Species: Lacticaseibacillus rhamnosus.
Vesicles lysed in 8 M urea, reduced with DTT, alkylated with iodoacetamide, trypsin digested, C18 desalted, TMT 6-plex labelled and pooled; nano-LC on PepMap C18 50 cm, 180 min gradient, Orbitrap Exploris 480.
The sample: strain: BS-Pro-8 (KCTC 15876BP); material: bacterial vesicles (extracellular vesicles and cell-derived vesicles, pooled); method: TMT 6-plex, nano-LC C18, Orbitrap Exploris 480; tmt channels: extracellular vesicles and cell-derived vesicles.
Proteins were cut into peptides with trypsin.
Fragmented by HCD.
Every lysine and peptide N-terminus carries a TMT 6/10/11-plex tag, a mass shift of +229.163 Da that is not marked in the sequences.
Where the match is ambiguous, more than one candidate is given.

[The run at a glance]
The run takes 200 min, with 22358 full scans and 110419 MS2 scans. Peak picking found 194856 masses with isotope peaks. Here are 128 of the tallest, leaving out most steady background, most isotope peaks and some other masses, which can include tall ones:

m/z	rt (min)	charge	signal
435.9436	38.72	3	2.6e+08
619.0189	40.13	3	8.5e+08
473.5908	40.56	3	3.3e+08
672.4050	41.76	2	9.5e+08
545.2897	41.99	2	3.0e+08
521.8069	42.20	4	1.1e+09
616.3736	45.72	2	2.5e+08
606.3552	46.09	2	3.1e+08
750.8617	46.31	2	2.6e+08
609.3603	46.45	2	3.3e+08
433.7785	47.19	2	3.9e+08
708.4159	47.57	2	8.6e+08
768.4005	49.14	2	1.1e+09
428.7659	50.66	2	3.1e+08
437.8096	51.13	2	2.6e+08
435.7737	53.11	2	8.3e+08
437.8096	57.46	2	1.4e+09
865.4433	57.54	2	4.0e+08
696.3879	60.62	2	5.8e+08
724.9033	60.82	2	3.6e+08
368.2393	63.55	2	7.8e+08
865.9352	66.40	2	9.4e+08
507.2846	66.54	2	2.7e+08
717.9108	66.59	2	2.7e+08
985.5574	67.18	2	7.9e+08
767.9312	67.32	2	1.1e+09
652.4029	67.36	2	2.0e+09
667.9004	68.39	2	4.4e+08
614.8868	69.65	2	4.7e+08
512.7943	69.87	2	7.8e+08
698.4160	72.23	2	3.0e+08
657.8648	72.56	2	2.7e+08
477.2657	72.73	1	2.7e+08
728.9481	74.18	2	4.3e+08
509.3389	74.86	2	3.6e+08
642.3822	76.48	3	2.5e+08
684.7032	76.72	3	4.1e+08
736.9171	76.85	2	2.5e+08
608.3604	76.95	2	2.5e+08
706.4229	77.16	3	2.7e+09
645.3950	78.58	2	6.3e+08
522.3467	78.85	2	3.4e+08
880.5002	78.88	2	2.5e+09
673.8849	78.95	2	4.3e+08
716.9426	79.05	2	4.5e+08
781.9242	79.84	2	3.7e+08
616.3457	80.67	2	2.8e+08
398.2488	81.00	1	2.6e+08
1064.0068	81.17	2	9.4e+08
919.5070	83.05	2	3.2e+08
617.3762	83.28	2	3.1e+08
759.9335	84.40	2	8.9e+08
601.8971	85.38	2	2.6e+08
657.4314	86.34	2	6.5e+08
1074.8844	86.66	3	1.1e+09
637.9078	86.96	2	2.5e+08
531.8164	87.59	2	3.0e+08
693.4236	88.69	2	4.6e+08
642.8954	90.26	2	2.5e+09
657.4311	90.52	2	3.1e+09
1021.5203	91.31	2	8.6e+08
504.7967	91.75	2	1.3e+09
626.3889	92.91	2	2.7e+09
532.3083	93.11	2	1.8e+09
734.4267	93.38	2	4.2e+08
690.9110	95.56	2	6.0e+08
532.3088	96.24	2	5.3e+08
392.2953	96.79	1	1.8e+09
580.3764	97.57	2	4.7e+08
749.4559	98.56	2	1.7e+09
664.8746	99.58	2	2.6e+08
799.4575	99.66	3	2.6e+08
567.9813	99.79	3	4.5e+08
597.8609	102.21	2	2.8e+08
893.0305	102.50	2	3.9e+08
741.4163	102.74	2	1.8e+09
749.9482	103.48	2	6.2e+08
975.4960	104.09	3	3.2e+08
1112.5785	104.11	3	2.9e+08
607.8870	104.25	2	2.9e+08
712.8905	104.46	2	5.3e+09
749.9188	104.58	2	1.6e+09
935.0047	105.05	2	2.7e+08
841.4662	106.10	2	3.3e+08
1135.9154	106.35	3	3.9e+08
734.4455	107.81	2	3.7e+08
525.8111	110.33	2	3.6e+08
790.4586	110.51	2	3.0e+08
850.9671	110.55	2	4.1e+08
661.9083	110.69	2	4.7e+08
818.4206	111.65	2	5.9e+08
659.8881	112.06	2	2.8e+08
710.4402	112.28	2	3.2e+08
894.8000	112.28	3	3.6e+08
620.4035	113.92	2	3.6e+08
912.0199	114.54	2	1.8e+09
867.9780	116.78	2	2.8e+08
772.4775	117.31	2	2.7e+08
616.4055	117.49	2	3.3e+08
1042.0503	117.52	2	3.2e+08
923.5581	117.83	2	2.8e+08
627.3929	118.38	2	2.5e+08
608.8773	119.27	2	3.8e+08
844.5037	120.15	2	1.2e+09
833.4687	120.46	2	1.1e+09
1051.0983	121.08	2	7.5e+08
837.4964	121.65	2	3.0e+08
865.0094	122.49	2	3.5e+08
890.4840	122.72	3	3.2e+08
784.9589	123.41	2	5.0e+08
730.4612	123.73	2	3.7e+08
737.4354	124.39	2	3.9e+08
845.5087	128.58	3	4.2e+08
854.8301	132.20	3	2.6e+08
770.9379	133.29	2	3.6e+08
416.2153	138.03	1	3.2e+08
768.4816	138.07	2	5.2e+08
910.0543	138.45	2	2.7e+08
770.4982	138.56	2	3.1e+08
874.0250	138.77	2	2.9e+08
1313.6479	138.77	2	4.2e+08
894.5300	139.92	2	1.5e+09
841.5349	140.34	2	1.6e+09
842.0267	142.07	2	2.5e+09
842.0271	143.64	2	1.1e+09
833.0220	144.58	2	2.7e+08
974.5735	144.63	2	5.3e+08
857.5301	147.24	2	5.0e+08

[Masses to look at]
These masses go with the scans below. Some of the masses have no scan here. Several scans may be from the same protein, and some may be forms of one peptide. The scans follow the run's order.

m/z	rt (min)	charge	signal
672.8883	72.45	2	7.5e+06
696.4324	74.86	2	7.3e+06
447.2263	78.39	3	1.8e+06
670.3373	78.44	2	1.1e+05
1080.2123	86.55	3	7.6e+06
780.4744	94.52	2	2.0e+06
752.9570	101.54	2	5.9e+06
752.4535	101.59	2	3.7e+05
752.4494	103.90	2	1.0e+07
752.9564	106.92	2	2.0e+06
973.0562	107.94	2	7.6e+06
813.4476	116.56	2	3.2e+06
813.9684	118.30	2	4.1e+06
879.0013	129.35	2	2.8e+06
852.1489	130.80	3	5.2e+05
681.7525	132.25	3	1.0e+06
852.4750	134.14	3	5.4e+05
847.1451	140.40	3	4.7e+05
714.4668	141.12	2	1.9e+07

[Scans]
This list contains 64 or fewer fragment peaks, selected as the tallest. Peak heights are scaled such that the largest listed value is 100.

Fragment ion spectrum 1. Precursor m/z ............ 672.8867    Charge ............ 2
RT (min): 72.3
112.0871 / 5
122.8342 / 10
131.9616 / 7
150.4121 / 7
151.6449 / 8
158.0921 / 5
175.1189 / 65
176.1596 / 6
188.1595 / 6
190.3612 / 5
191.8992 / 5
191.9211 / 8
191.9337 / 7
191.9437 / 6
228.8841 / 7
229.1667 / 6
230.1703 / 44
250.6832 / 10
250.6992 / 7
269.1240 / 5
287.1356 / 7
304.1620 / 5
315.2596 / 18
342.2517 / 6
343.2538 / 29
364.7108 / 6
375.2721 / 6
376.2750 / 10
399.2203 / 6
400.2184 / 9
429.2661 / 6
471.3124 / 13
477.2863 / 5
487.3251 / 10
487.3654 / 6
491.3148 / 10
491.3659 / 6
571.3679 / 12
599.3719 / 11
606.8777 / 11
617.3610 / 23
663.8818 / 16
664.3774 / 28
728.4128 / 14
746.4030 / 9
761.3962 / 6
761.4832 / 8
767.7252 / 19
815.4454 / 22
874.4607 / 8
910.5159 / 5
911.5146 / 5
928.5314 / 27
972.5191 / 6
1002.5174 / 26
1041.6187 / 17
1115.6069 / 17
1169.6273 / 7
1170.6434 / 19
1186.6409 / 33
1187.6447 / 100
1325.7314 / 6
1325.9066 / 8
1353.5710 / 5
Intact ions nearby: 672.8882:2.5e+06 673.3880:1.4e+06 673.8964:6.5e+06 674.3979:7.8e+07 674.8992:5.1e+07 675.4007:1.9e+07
Ions assigned:
112.0871,imm R-NH3
158.0921,y1-NH3
175.1189,y1
230.1703,tag ion
287.1356,y2-NH3
304.1620,y2
315.2596,a1
343.2538,b1
400.2184,y3-NH3
471.3124,b2
599.3719,b3
617.3610,y5
663.8818,p-H2O²⁺
664.3774,p-NH3²⁺
728.4128,b4
746.4030,y6
815.4454,b5
874.4607,y7
910.5159,b6-H2O
911.5146,b6-H2O 13C
928.5314,b6
1002.5174,y8
1041.6187,b7
Interpretation: LQQESIIER (prob. 0.99)
From: DhaL domain-containing protein (BWR10_07840, A0A5P5ZC52)

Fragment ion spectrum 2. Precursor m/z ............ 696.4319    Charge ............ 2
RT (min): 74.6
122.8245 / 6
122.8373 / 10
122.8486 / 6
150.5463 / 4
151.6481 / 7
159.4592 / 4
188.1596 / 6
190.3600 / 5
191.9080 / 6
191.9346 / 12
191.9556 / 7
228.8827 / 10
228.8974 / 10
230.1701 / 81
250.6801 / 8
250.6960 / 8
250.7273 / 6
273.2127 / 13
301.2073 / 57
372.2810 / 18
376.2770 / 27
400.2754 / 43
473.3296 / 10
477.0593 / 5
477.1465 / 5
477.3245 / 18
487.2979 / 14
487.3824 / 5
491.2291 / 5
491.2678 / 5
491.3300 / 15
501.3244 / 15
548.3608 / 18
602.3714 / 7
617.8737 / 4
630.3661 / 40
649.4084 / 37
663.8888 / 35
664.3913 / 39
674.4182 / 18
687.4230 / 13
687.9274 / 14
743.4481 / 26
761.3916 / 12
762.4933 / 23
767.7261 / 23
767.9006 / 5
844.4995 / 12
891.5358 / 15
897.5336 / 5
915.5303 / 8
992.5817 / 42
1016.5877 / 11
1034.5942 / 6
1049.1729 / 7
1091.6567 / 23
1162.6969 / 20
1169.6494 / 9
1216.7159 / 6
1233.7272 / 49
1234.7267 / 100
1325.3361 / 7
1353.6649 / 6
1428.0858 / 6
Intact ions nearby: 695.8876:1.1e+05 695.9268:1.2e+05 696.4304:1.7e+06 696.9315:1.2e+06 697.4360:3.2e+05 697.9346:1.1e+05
Ions assigned:
230.1701,tag ion
273.2127,a1
301.2073,b1
372.2810,a2
376.2770,y1
400.2754,b2
473.3296,a3
477.3245,y2
501.3244,b3
548.3608,y3
602.3714,a4
630.3661,b4
649.4084,y4
687.4230,p-H2O²⁺
687.9274,p-H2O²⁺ 13C
743.4481,b5
762.4933,y5
844.4995,b6
891.5358,y6
897.5336,b7-H2O
915.5303,b7
992.5817,y7
1016.5877,b8
1091.6567,y8
Interpretation: AVTEITATK (prob. 0.99)
From: DhaL domain-containing protein (BWR10_07840, A0A5P5ZC52)

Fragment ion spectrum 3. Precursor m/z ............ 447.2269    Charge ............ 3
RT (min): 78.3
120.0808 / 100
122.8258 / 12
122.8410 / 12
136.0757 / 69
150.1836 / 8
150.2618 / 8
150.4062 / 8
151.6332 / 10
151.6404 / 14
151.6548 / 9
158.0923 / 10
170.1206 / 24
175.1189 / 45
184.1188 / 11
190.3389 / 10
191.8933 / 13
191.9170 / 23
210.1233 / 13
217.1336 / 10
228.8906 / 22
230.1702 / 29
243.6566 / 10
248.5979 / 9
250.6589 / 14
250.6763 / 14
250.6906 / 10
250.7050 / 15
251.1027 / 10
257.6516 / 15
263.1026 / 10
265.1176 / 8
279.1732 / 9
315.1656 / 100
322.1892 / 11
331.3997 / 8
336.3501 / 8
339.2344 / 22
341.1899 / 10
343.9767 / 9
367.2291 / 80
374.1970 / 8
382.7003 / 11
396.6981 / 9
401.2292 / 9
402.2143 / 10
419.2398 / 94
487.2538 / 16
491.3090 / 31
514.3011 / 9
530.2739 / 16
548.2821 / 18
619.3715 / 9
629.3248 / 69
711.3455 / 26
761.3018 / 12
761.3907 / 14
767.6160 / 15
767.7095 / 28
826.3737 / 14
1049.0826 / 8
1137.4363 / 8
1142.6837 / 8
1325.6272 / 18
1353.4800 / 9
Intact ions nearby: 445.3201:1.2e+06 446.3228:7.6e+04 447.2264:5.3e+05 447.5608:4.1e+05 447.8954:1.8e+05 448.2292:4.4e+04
Ions assigned:
120.0808,imm F
136.0757,imm Y
158.0923,y1-NH3
175.1189,y1
184.1188,b1²⁺
210.1233,y3²⁺
230.1702,tag ion
257.6516,b2²⁺
263.1026,internal FD
315.1656,b3²⁺
322.1892,y2
339.2344,a1
367.2291,b1
396.6981,b4²⁺
401.2292,y3-H2O
402.2143,y3-NH3
419.2398,y3
514.3011,b2
530.2739,y4-H2O
548.2821,y4
629.3248,b3
711.3455,y5
826.3737,y6
Interpretation: HFDYEPFR (prob. 0.99)
From: DhaL domain-containing protein (BWR10_07840, A0A5P5ZC52)

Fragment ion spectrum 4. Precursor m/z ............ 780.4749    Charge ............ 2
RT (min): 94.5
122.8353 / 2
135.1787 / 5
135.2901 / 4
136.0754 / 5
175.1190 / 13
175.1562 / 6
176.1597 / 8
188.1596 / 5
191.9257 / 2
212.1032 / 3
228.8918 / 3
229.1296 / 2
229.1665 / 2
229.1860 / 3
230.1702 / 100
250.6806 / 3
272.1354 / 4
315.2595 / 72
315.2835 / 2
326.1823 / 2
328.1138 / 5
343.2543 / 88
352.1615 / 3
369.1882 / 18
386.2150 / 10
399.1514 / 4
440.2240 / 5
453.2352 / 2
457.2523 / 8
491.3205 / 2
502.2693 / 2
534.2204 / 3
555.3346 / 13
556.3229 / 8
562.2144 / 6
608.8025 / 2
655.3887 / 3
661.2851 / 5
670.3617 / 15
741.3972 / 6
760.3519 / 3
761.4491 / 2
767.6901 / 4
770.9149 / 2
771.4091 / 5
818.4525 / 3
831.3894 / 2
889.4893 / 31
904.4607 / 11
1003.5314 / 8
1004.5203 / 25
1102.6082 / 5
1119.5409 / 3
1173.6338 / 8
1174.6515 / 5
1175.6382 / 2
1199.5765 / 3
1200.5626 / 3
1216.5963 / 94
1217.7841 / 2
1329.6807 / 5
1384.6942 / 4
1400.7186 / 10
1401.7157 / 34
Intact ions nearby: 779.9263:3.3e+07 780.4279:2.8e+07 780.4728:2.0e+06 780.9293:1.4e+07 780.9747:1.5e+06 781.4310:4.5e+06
Ions assigned:
230.1702,tag ion
Interpretation: AATDVEVAVVK (prob. 0.60)
From: DhaL domain-containing protein (BWR10_07840, A0A5P5ZC52), if the peptide is right
Probable co-eluting peptide: IPDDAYVVAPNR (2+, m/z 779.93): y1 175.1190, y3 386.2150, y4 457.2523, b3 555.3346, y5 556.3229, y6 655.3887, b4 670.3617, b5 741.3972, y7 818.4525, y8 889.4893, b6 904.4607, b7 1003.5314, y9 1004.5203, y10 1119.5409, b9 1173.6338, y11 1216.5963

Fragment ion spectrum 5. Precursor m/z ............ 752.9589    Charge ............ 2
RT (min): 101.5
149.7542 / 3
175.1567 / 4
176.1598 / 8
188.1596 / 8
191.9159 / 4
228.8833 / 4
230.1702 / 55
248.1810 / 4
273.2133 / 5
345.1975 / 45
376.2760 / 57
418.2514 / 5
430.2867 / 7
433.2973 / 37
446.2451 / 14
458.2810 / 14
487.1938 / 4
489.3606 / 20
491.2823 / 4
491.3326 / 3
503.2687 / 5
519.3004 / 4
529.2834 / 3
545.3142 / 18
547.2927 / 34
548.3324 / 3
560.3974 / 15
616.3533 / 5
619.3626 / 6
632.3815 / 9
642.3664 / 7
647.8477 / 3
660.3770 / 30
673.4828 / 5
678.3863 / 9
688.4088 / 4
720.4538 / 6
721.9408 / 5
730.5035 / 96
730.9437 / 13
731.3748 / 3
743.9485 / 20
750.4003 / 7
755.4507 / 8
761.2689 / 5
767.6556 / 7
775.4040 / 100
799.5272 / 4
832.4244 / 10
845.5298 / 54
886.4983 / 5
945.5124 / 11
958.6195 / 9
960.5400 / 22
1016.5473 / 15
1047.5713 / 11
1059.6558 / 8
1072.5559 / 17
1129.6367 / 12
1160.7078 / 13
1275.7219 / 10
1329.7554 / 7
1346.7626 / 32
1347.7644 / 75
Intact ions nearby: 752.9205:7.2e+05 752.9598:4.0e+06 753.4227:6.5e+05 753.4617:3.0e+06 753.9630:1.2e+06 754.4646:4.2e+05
Ions assigned:
230.1702,tag ion
345.1975,b1
376.2760,y1
418.2514,a2
446.2451,b2
489.3606,y2
519.3004,a3
529.2834,b3-H2O
547.2927,b3
560.3974,y3
632.3815,a4
642.3664,b4-H2O
660.3770,b4
673.4828,y4
730.5035,y5
743.9485,p-H2O²⁺
775.4040,b5
832.4244,b6
845.5298,y6
945.5124,b7
958.6195,y7
1016.5473,b8
1059.6558,y8
1129.6367,b9
1160.7078,y9
Interpretation: DTTIN(+0.98)GLAIK (prob. 0.99)
From: DhaL domain-containing protein (BWR10_07840, A0A5P5ZC52)

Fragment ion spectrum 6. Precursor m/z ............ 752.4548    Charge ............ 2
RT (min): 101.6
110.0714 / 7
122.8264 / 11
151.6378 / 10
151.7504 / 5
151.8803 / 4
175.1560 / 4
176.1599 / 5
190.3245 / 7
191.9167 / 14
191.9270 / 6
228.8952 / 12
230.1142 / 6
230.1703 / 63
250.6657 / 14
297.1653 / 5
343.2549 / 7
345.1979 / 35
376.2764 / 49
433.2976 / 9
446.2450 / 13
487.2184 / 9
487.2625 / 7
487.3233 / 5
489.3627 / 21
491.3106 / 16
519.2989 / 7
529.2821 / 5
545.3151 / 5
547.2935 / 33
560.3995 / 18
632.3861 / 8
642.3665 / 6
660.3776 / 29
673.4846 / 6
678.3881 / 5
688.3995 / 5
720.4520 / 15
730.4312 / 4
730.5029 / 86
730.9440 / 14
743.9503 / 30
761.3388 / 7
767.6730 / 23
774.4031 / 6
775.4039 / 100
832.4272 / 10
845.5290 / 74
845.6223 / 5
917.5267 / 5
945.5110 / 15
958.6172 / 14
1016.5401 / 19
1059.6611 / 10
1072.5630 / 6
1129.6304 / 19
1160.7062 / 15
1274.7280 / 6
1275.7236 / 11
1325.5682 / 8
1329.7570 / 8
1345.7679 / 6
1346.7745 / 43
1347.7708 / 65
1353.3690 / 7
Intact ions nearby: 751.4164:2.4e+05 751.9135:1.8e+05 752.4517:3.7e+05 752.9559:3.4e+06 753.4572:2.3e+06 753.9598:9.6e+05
Relative to scan 5, this peptide measures about 1.01 Da lighter. The peaks in common include scan 5's b2, b3, b4, y1, y2, y3, y4 and y5.
Ions assigned:
230.1703,tag ion
345.1979,b1
376.2764,y1
446.2450,b2
489.3627,y2
519.2989,a3
529.2821,b3-H2O
547.2935,b3
560.3995,y3
632.3861,a4
642.3665,b4-H2O
660.3776,b4
673.4846,y4
730.5029,y5
743.9503,p-NH3²⁺
Interpretation: DTTINGLAIK (prob. 0.90)
From: DhaL domain-containing protein (BWR10_07840, A0A5P5ZC52)

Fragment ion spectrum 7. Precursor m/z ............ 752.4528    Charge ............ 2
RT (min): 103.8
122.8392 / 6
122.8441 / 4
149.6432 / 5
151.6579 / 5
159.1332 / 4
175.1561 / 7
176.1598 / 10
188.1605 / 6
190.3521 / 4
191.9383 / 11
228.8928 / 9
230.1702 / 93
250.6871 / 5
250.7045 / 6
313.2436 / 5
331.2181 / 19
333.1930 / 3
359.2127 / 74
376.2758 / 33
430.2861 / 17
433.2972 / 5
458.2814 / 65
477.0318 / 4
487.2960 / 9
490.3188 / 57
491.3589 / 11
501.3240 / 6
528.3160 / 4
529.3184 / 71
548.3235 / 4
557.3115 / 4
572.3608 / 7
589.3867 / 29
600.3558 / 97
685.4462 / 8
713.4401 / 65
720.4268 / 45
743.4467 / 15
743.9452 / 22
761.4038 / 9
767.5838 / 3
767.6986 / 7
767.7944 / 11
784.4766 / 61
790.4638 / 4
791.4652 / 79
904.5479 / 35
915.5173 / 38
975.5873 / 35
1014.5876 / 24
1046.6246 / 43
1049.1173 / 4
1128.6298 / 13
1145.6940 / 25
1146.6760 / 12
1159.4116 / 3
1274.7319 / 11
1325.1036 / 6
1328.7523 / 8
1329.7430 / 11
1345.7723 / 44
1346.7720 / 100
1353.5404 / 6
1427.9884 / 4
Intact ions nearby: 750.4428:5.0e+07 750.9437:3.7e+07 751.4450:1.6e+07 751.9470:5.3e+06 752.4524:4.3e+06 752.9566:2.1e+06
Ions assigned:
230.1702,tag ion
331.2181,a1
359.2127,b1
376.2758,y1
430.2861,a2
458.2814,b2
490.3188,y2
501.3240,a3
529.3184,b3
572.3608,y3-NH3
589.3867,y3
600.3558,b4
685.4462,a5
713.4401,b5
720.4268,y4
743.4467,p-H2O²⁺
743.9452,p-NH3²⁺
784.4766,b6
791.4652,y5
904.5479,y6
915.5173,b7
975.5873,y7
1014.5876,b8
1046.6246,y8
1128.6298,b9
1145.6940,y9
Interpretation: EVAAIAMVNK (prob. 0.99)
From: DhaL domain-containing protein (BWR10_07840, A0A5P5ZC52)

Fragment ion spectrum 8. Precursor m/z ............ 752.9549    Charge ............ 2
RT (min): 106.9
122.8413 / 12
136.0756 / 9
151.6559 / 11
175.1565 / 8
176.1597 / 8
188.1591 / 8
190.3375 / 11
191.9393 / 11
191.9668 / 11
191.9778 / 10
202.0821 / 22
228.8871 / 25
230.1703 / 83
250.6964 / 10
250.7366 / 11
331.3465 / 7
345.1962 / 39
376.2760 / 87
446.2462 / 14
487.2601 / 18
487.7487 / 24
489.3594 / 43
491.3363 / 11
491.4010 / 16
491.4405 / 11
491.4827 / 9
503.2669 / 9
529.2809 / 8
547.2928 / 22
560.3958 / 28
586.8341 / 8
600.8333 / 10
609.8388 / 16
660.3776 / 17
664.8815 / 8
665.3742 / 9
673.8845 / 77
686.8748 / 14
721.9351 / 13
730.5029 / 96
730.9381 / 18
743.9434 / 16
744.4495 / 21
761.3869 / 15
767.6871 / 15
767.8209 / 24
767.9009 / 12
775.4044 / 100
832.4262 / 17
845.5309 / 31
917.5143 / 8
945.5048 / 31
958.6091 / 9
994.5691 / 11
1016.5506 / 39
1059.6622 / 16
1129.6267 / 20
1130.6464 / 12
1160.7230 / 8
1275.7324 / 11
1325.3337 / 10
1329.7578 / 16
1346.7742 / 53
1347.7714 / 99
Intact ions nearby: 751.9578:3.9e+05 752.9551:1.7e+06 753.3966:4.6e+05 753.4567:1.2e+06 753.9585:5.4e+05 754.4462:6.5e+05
Same precursor as scan 5, but 5 min later. The peaks in common include scan 5's b9, y1, y2, y3, y5, y6, y7 and y8.
Ions assigned:
230.1703,tag ion
345.1962,b1
376.2760,y1
446.2462,b2
489.3594,y2
529.2809,b3-H2O
547.2928,b3
560.3958,y3
660.3776,b4
730.5029,y5
743.9434,p-H2O²⁺
744.4495,p-H2O²⁺ 13C
775.4044,b5
832.4262,b6
845.5309,y6
917.5143,a7
945.5048,b7
958.6091,y7
1016.5506,b8
1059.6622,y8
1129.6267,b9
Interpretation: DTTIN(+0.98)GLAIK (prob. 0.99)
From: DhaL domain-containing protein (BWR10_07840, A0A5P5ZC52)

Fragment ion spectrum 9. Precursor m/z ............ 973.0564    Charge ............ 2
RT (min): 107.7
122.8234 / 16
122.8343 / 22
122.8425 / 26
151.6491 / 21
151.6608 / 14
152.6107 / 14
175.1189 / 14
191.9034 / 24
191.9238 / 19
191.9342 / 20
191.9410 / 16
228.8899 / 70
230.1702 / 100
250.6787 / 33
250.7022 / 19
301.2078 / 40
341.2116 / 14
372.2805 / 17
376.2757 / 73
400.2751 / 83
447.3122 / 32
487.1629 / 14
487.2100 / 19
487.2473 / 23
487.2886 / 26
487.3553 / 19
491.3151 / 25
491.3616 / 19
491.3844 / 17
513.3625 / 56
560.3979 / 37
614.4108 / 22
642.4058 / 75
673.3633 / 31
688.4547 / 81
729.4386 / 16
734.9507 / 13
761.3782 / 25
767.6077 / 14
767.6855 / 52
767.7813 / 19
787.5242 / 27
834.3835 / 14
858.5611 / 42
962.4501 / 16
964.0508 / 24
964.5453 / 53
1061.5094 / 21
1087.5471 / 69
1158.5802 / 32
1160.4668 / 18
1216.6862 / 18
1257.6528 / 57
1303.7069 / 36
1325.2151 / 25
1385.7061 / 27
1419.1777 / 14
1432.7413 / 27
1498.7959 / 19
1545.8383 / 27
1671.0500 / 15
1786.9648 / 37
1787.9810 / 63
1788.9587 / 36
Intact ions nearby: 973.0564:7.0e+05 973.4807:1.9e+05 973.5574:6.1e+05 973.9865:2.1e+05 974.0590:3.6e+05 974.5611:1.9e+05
Ions assigned:
230.1702,tag ion
301.2078,b1
372.2805,a2
376.2757,y1
400.2751,b2
447.3122,y2
513.3625,b3
560.3979,y3
614.4108,y4-NH3
642.4058,b4
688.4547,y5
729.4386,b5
787.5242,y6
858.5611,y7
964.0508,p-H2O²⁺
964.5453,p-NH3²⁺
1087.5471,b8
1158.5802,b9
1216.6862,y10
1257.6528,b10
1303.7069,y11
1385.7061,b12
1432.7413,y12
1498.7959,b13
1545.8383,y13
Interpretation: AVLESNEDAVGALAK (prob. 0.99)
From: DhaL domain-containing protein (BWR10_07840, A0A5P5ZC52)
Probable co-eluting peptide: YYYDQVPDGLVNDR (2+, m/z 973.49): y1 175.1189, y6 673.3633, b4 834.3835, b5 962.4501, b6 1061.5094

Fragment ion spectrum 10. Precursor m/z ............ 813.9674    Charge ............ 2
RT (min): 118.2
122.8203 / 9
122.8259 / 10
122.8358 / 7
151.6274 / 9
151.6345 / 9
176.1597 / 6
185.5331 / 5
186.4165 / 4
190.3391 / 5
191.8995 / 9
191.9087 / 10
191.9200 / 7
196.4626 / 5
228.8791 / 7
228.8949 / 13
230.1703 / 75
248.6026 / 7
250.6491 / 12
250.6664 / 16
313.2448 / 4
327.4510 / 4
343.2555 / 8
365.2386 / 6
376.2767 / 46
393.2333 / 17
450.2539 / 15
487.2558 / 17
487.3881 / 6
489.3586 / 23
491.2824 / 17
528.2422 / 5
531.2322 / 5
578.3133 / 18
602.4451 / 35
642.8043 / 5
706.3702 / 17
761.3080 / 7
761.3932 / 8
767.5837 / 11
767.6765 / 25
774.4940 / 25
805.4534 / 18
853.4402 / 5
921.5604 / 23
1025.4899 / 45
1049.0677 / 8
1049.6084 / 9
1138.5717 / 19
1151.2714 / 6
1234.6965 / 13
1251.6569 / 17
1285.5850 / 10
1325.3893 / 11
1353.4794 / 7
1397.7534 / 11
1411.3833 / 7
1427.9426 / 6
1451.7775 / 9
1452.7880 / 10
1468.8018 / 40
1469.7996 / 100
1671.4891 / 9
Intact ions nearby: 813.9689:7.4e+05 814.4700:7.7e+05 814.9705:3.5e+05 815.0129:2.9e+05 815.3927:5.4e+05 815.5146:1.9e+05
Ions assigned:
230.1703,tag ion
365.2386,a1
376.2767,y1
393.2333,b1
450.2539,b2
489.3586,y2
578.3133,b3
602.4451,y3
706.3702,b4
774.4940,y5
805.4534,p-NH3²⁺
853.4402,b5
921.5604,y6
1025.4899,b7
1049.6084,y7
1138.5717,b8
1234.6965,y9
1251.6569,b9
Interpretation: YGQQFGDLLK (prob. 0.99)
From: DhaL domain-containing protein (BWR10_07840, A0A5P5ZC52)

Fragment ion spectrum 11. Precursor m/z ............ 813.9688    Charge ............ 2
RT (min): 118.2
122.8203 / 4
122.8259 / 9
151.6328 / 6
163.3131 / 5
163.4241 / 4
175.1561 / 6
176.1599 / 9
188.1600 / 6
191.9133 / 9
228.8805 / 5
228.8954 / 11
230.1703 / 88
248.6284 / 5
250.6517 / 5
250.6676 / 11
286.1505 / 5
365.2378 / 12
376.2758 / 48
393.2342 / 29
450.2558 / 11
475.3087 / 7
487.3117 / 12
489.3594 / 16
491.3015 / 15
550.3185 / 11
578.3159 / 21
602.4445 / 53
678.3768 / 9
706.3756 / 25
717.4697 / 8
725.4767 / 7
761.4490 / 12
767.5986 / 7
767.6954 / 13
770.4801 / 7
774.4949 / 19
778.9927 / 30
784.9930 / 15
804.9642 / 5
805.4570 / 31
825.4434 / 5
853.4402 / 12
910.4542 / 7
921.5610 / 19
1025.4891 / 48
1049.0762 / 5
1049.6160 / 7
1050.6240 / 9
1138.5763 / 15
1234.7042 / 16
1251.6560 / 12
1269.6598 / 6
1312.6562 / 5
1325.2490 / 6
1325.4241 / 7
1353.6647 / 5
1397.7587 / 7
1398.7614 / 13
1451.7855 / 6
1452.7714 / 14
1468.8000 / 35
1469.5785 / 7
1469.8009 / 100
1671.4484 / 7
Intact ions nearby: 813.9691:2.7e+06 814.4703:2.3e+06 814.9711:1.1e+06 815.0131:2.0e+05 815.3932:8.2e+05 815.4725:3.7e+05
The same precursor as scan 10 and at about the same time. Shared peaks include that scan's b9, y1, y2, y3, y5, y6, y7 and y9.
Ions assigned:
230.1703,tag ion
365.2378,a1
376.2758,y1
393.2342,b1
450.2558,b2
489.3594,y2
550.3185,a3
578.3159,b3
602.4445,y3
678.3768,a4
706.3756,b4
717.4697,y4
774.4949,y5
804.9642,p-H2O²⁺
805.4570,p-NH3²⁺
825.4434,a5
853.4402,b5
910.4542,b6
921.5610,y6
1025.4891,b7
1049.6160,y7
1050.6240,y7 13C
1138.5763,b8
1234.7042,y9
1251.6560,b9
Interpretation: YGQQFGDLLK (prob. 0.99)
From: DhaL domain-containing protein (BWR10_07840, A0A5P5ZC52)

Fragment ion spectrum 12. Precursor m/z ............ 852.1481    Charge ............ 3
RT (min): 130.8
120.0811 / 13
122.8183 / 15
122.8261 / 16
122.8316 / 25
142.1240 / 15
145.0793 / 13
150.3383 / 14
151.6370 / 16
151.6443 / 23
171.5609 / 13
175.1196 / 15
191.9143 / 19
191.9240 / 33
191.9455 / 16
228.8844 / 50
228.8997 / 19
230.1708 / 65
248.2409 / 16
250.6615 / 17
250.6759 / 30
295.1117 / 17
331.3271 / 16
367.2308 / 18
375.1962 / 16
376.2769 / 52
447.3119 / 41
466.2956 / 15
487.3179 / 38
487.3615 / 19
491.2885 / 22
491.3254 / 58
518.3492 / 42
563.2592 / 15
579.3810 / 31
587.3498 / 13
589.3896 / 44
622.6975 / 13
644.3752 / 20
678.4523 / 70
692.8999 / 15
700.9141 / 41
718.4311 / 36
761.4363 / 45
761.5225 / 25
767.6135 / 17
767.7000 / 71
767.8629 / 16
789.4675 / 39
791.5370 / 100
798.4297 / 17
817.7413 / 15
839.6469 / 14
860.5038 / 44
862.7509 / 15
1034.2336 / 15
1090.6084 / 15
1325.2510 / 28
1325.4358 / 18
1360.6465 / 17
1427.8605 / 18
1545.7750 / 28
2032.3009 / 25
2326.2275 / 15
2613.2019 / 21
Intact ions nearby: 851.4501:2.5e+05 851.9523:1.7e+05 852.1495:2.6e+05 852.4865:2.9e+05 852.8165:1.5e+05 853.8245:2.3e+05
Ions assigned:
120.0811,imm F
230.1708,tag ion
367.2308,b1
376.2769,y1
447.3119,y2
466.2956,b2
518.3492,y3
579.3810,b3
587.3498,b9²⁺
589.3896,y4
644.3752,b10²⁺
678.4523,b4
700.9141,b11²⁺
718.4311,y5
789.4675,y6
791.5370,b5
860.5038,y7
1090.6084,y9-CH4SO
Interpretation: HVIVLPNNGNIFM(+15.99)AAEAAAK (prob. 0.99)
From: DhaL domain-containing protein (BWR10_07840, A0A5P5ZC52)

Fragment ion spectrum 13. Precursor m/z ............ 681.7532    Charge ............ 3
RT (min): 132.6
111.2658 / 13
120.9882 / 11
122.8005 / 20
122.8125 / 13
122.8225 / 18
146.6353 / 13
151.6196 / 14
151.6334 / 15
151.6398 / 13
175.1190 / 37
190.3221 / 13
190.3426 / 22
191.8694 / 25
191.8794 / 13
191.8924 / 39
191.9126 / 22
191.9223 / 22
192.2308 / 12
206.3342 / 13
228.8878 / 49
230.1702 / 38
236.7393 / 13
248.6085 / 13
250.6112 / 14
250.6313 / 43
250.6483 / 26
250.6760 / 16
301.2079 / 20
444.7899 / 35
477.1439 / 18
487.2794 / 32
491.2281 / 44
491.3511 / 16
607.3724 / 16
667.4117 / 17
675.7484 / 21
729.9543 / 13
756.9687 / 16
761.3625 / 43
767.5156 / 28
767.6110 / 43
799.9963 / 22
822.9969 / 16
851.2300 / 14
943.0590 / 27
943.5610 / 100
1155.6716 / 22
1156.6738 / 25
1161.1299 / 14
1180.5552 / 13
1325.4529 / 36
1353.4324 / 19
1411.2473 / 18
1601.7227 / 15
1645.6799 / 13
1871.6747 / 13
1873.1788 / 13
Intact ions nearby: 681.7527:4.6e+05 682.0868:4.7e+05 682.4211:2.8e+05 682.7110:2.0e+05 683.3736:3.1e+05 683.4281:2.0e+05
Ions assigned:
175.1190,y1
230.1702,tag ion
301.2079,b1
444.7899,b4²⁺
607.3724,b7²⁺
675.7484,p-H2O³⁺
756.9687,y12²⁺
1155.6716,y11
1156.6738,y11 13C
Interpretation: AVMKPVEGTILTVAR (prob. 0.90)
From: DhaL domain-containing protein (BWR10_07840, A0A5P5ZC52)

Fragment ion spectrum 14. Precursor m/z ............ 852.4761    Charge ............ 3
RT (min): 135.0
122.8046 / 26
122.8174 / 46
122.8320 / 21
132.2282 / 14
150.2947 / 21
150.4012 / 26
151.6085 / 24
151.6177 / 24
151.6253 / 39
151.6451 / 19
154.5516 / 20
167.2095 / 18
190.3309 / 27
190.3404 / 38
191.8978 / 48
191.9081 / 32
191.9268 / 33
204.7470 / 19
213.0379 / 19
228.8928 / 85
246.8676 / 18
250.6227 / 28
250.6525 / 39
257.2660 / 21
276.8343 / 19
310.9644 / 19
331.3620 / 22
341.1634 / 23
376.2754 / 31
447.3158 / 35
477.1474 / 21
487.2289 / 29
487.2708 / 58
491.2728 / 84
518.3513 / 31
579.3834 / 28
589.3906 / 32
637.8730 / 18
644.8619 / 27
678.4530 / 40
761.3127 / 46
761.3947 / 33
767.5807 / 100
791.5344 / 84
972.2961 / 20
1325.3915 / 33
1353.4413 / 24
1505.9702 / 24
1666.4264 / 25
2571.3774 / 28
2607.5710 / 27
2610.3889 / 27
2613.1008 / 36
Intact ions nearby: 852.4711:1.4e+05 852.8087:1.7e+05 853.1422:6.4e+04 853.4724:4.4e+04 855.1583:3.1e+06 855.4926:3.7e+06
Relative to scan 12, this peptide measures about 0.98 Da heavier. Recurring here: scan 12's b3, b4, b5, y1, y2, y3 and y4. Moved by the same mass, divided by the ion's charge: scan 12's b10²⁺ to 644.8619.
Ions assigned:
376.2754,y1
447.3158,y2
518.3513,y3
579.3834,b3
589.3906,y4
644.8619,b10²⁺
678.4530,b4
791.5344,b5
Interpretation: HVIVLPNN(+0.98)GNIFM(+15.99)AAEAAAK (prob. 0.70); else HVIVLPNNGN(+0.98)IFM(+15.99)AAEAAAK (prob. 0.10); else HVIVLPN(+0.98)NGNIFM(+15.99)AAEAAAK (prob. 0.10)
From: DhaL domain-containing protein (BWR10_07840, A0A5P5ZC52)

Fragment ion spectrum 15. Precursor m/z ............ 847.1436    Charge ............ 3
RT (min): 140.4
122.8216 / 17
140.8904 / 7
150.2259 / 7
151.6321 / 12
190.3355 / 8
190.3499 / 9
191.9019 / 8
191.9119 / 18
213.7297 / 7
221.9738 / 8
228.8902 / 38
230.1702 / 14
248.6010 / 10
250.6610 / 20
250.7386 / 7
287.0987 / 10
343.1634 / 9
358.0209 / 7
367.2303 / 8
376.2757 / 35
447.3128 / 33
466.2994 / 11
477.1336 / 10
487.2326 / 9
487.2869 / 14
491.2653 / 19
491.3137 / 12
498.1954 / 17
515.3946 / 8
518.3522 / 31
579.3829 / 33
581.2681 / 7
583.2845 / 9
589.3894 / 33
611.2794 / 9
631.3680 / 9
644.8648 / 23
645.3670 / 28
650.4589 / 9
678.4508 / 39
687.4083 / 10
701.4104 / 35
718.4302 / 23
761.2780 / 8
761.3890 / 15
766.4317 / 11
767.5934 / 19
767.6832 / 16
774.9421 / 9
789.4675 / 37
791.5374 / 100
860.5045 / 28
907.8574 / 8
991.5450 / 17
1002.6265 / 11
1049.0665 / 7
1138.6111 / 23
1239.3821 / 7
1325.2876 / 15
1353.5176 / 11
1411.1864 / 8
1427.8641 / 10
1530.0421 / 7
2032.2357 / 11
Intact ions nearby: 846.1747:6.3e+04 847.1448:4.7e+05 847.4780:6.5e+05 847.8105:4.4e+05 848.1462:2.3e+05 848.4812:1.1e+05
Against scan 12, the neutral mass is about 15.01 Da lighter. Shared peaks include scan 12's b5, y1, y2, y3, y4, y5, y6 and y7.
Ions assigned:
230.1702,tag ion
287.0987,internal NN(+0.98)G
343.1634,internal AAEA
367.2303,b1
376.2757,y1
447.3128,y2
466.2994,b2
498.1954,internal PNN(+0.98)GN
518.3522,y3
579.3829,b3
589.3894,y4
611.2794,internal PNN(+0.98)GNI
644.8648,b10²⁺
645.3670,b10²⁺ 13C
650.4589,a4
678.4508,b4
701.4104,b11²⁺
718.4302,y5
766.4317,b12-NH3²⁺
774.9421,b12²⁺
789.4675,y6
791.5374,b5
860.5045,y7
991.5450,y8
1002.6265,b7
1138.6111,y9
Interpretation: HVIVLPNN(+0.98)GNIFMAAEAAAK (prob. 0.85); else HVIVLPNNGN(+0.98)IFMAAEAAAK (prob. 0.10)
Localization is not certain.
From: DhaL domain-containing protein (BWR10_07840, A0A5P5ZC52)

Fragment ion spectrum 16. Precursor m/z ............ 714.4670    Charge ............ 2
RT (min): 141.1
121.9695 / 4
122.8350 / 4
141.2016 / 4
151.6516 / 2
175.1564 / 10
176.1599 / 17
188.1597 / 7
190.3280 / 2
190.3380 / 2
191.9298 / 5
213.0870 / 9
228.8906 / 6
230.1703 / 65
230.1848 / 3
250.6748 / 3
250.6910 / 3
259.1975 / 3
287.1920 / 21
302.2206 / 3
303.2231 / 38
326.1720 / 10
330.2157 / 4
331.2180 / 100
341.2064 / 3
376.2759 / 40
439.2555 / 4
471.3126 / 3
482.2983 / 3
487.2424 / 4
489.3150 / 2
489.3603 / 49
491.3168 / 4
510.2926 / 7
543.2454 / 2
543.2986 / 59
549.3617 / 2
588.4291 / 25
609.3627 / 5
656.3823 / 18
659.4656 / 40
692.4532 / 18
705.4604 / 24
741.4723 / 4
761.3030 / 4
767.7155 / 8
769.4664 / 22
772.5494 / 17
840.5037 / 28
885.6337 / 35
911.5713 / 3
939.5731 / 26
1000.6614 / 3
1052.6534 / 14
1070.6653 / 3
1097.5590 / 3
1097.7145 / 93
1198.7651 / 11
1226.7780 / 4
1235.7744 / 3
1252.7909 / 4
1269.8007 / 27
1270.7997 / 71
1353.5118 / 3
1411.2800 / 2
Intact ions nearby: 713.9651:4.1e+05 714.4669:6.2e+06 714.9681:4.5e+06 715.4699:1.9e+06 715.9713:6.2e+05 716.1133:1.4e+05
Ions assigned:
213.0870,internal PD
230.1703,tag ion
303.2231,a1
326.1720,internal PDL
331.2180,b1
376.2759,y1
439.2555,internal PDLL
489.3603,y2
510.2926,internal PDLLA
543.2986,b3
549.3617,y8²⁺
588.4291,y3
609.3627,internal PDLLAV
656.3823,b4
659.4656,y4
705.4604,p-H2O²⁺
741.4723,a5
769.4664,b5
772.5494,y5
840.5037,b6
885.6337,y6
911.5713,a7
939.5731,b7
1000.6614,y7
1052.6534,b8
1097.7145,y8
Interpretation: TPDLLAVLK (prob. 0.99)
From: DhaL domain-containing protein (BWR10_07840, A0A5P5ZC52)

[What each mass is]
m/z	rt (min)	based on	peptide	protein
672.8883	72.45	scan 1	LQQESIIER	DhaL domain-containing protein (A0A5P5ZC52)
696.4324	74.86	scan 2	AVTEITATK	DhaL domain-containing protein (A0A5P5ZC52)
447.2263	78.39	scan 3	HFDYEPFR	DhaL domain-containing protein (A0A5P5ZC52)
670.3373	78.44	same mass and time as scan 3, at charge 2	HFDYEPFR	DhaL domain-containing protein (A0A5P5ZC52)
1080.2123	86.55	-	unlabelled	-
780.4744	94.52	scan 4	AATDVEVAVVK (uncertain)	DhaL domain-containing protein (A0A5P5ZC52), if the peptide is right
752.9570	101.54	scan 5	DTTIN(+0.98)GLAIK	DhaL domain-containing protein (A0A5P5ZC52)
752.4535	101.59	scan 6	DTTINGLAIK	DhaL domain-containing protein (A0A5P5ZC52)
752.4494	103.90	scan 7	EVAAIAMVNK	DhaL domain-containing protein (A0A5P5ZC52)
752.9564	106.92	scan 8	DTTIN(+0.98)GLAIK	DhaL domain-containing protein (A0A5P5ZC52)
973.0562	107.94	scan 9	AVLESNEDAVGALAK	DhaL domain-containing protein (A0A5P5ZC52)
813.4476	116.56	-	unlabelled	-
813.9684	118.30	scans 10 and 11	YGQQFGDLLK	DhaL domain-containing protein (A0A5P5ZC52)
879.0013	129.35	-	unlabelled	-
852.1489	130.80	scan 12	HVIVLPNNGNIFM(+15.99)AAEAAAK	DhaL domain-containing protein (A0A5P5ZC52)
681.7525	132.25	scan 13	AVMKPVEGTILTVAR	DhaL domain-containing protein (A0A5P5ZC52)
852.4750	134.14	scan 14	HVIVLPNN(+0.98)GNIFM(+15.99)AAEAAAK (uncertain)	DhaL domain-containing protein (A0A5P5ZC52)
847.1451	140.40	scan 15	HVIVLPNN(+0.98)GNIFMAAEAAAK (site uncertain)	DhaL domain-containing protein (A0A5P5ZC52)
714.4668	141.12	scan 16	TPDLLAVLK	DhaL domain-containing protein (A0A5P5ZC52)

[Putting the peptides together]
- Scans 1, 2, 3, 5, 6, 7, 8, 9, 10, 11, 12, 13, 14, 15 and 16: 10 peptides of DhaL domain-containing protein (BWR10_07840, A0A5P5ZC52). These scans cover residues 2-10, 56-70, 124-138, 172-180, 260-267, 301-310, 318-326, 390-409, 465-474 and 494-503 of its 558 residues. Scan 4 may belong here too.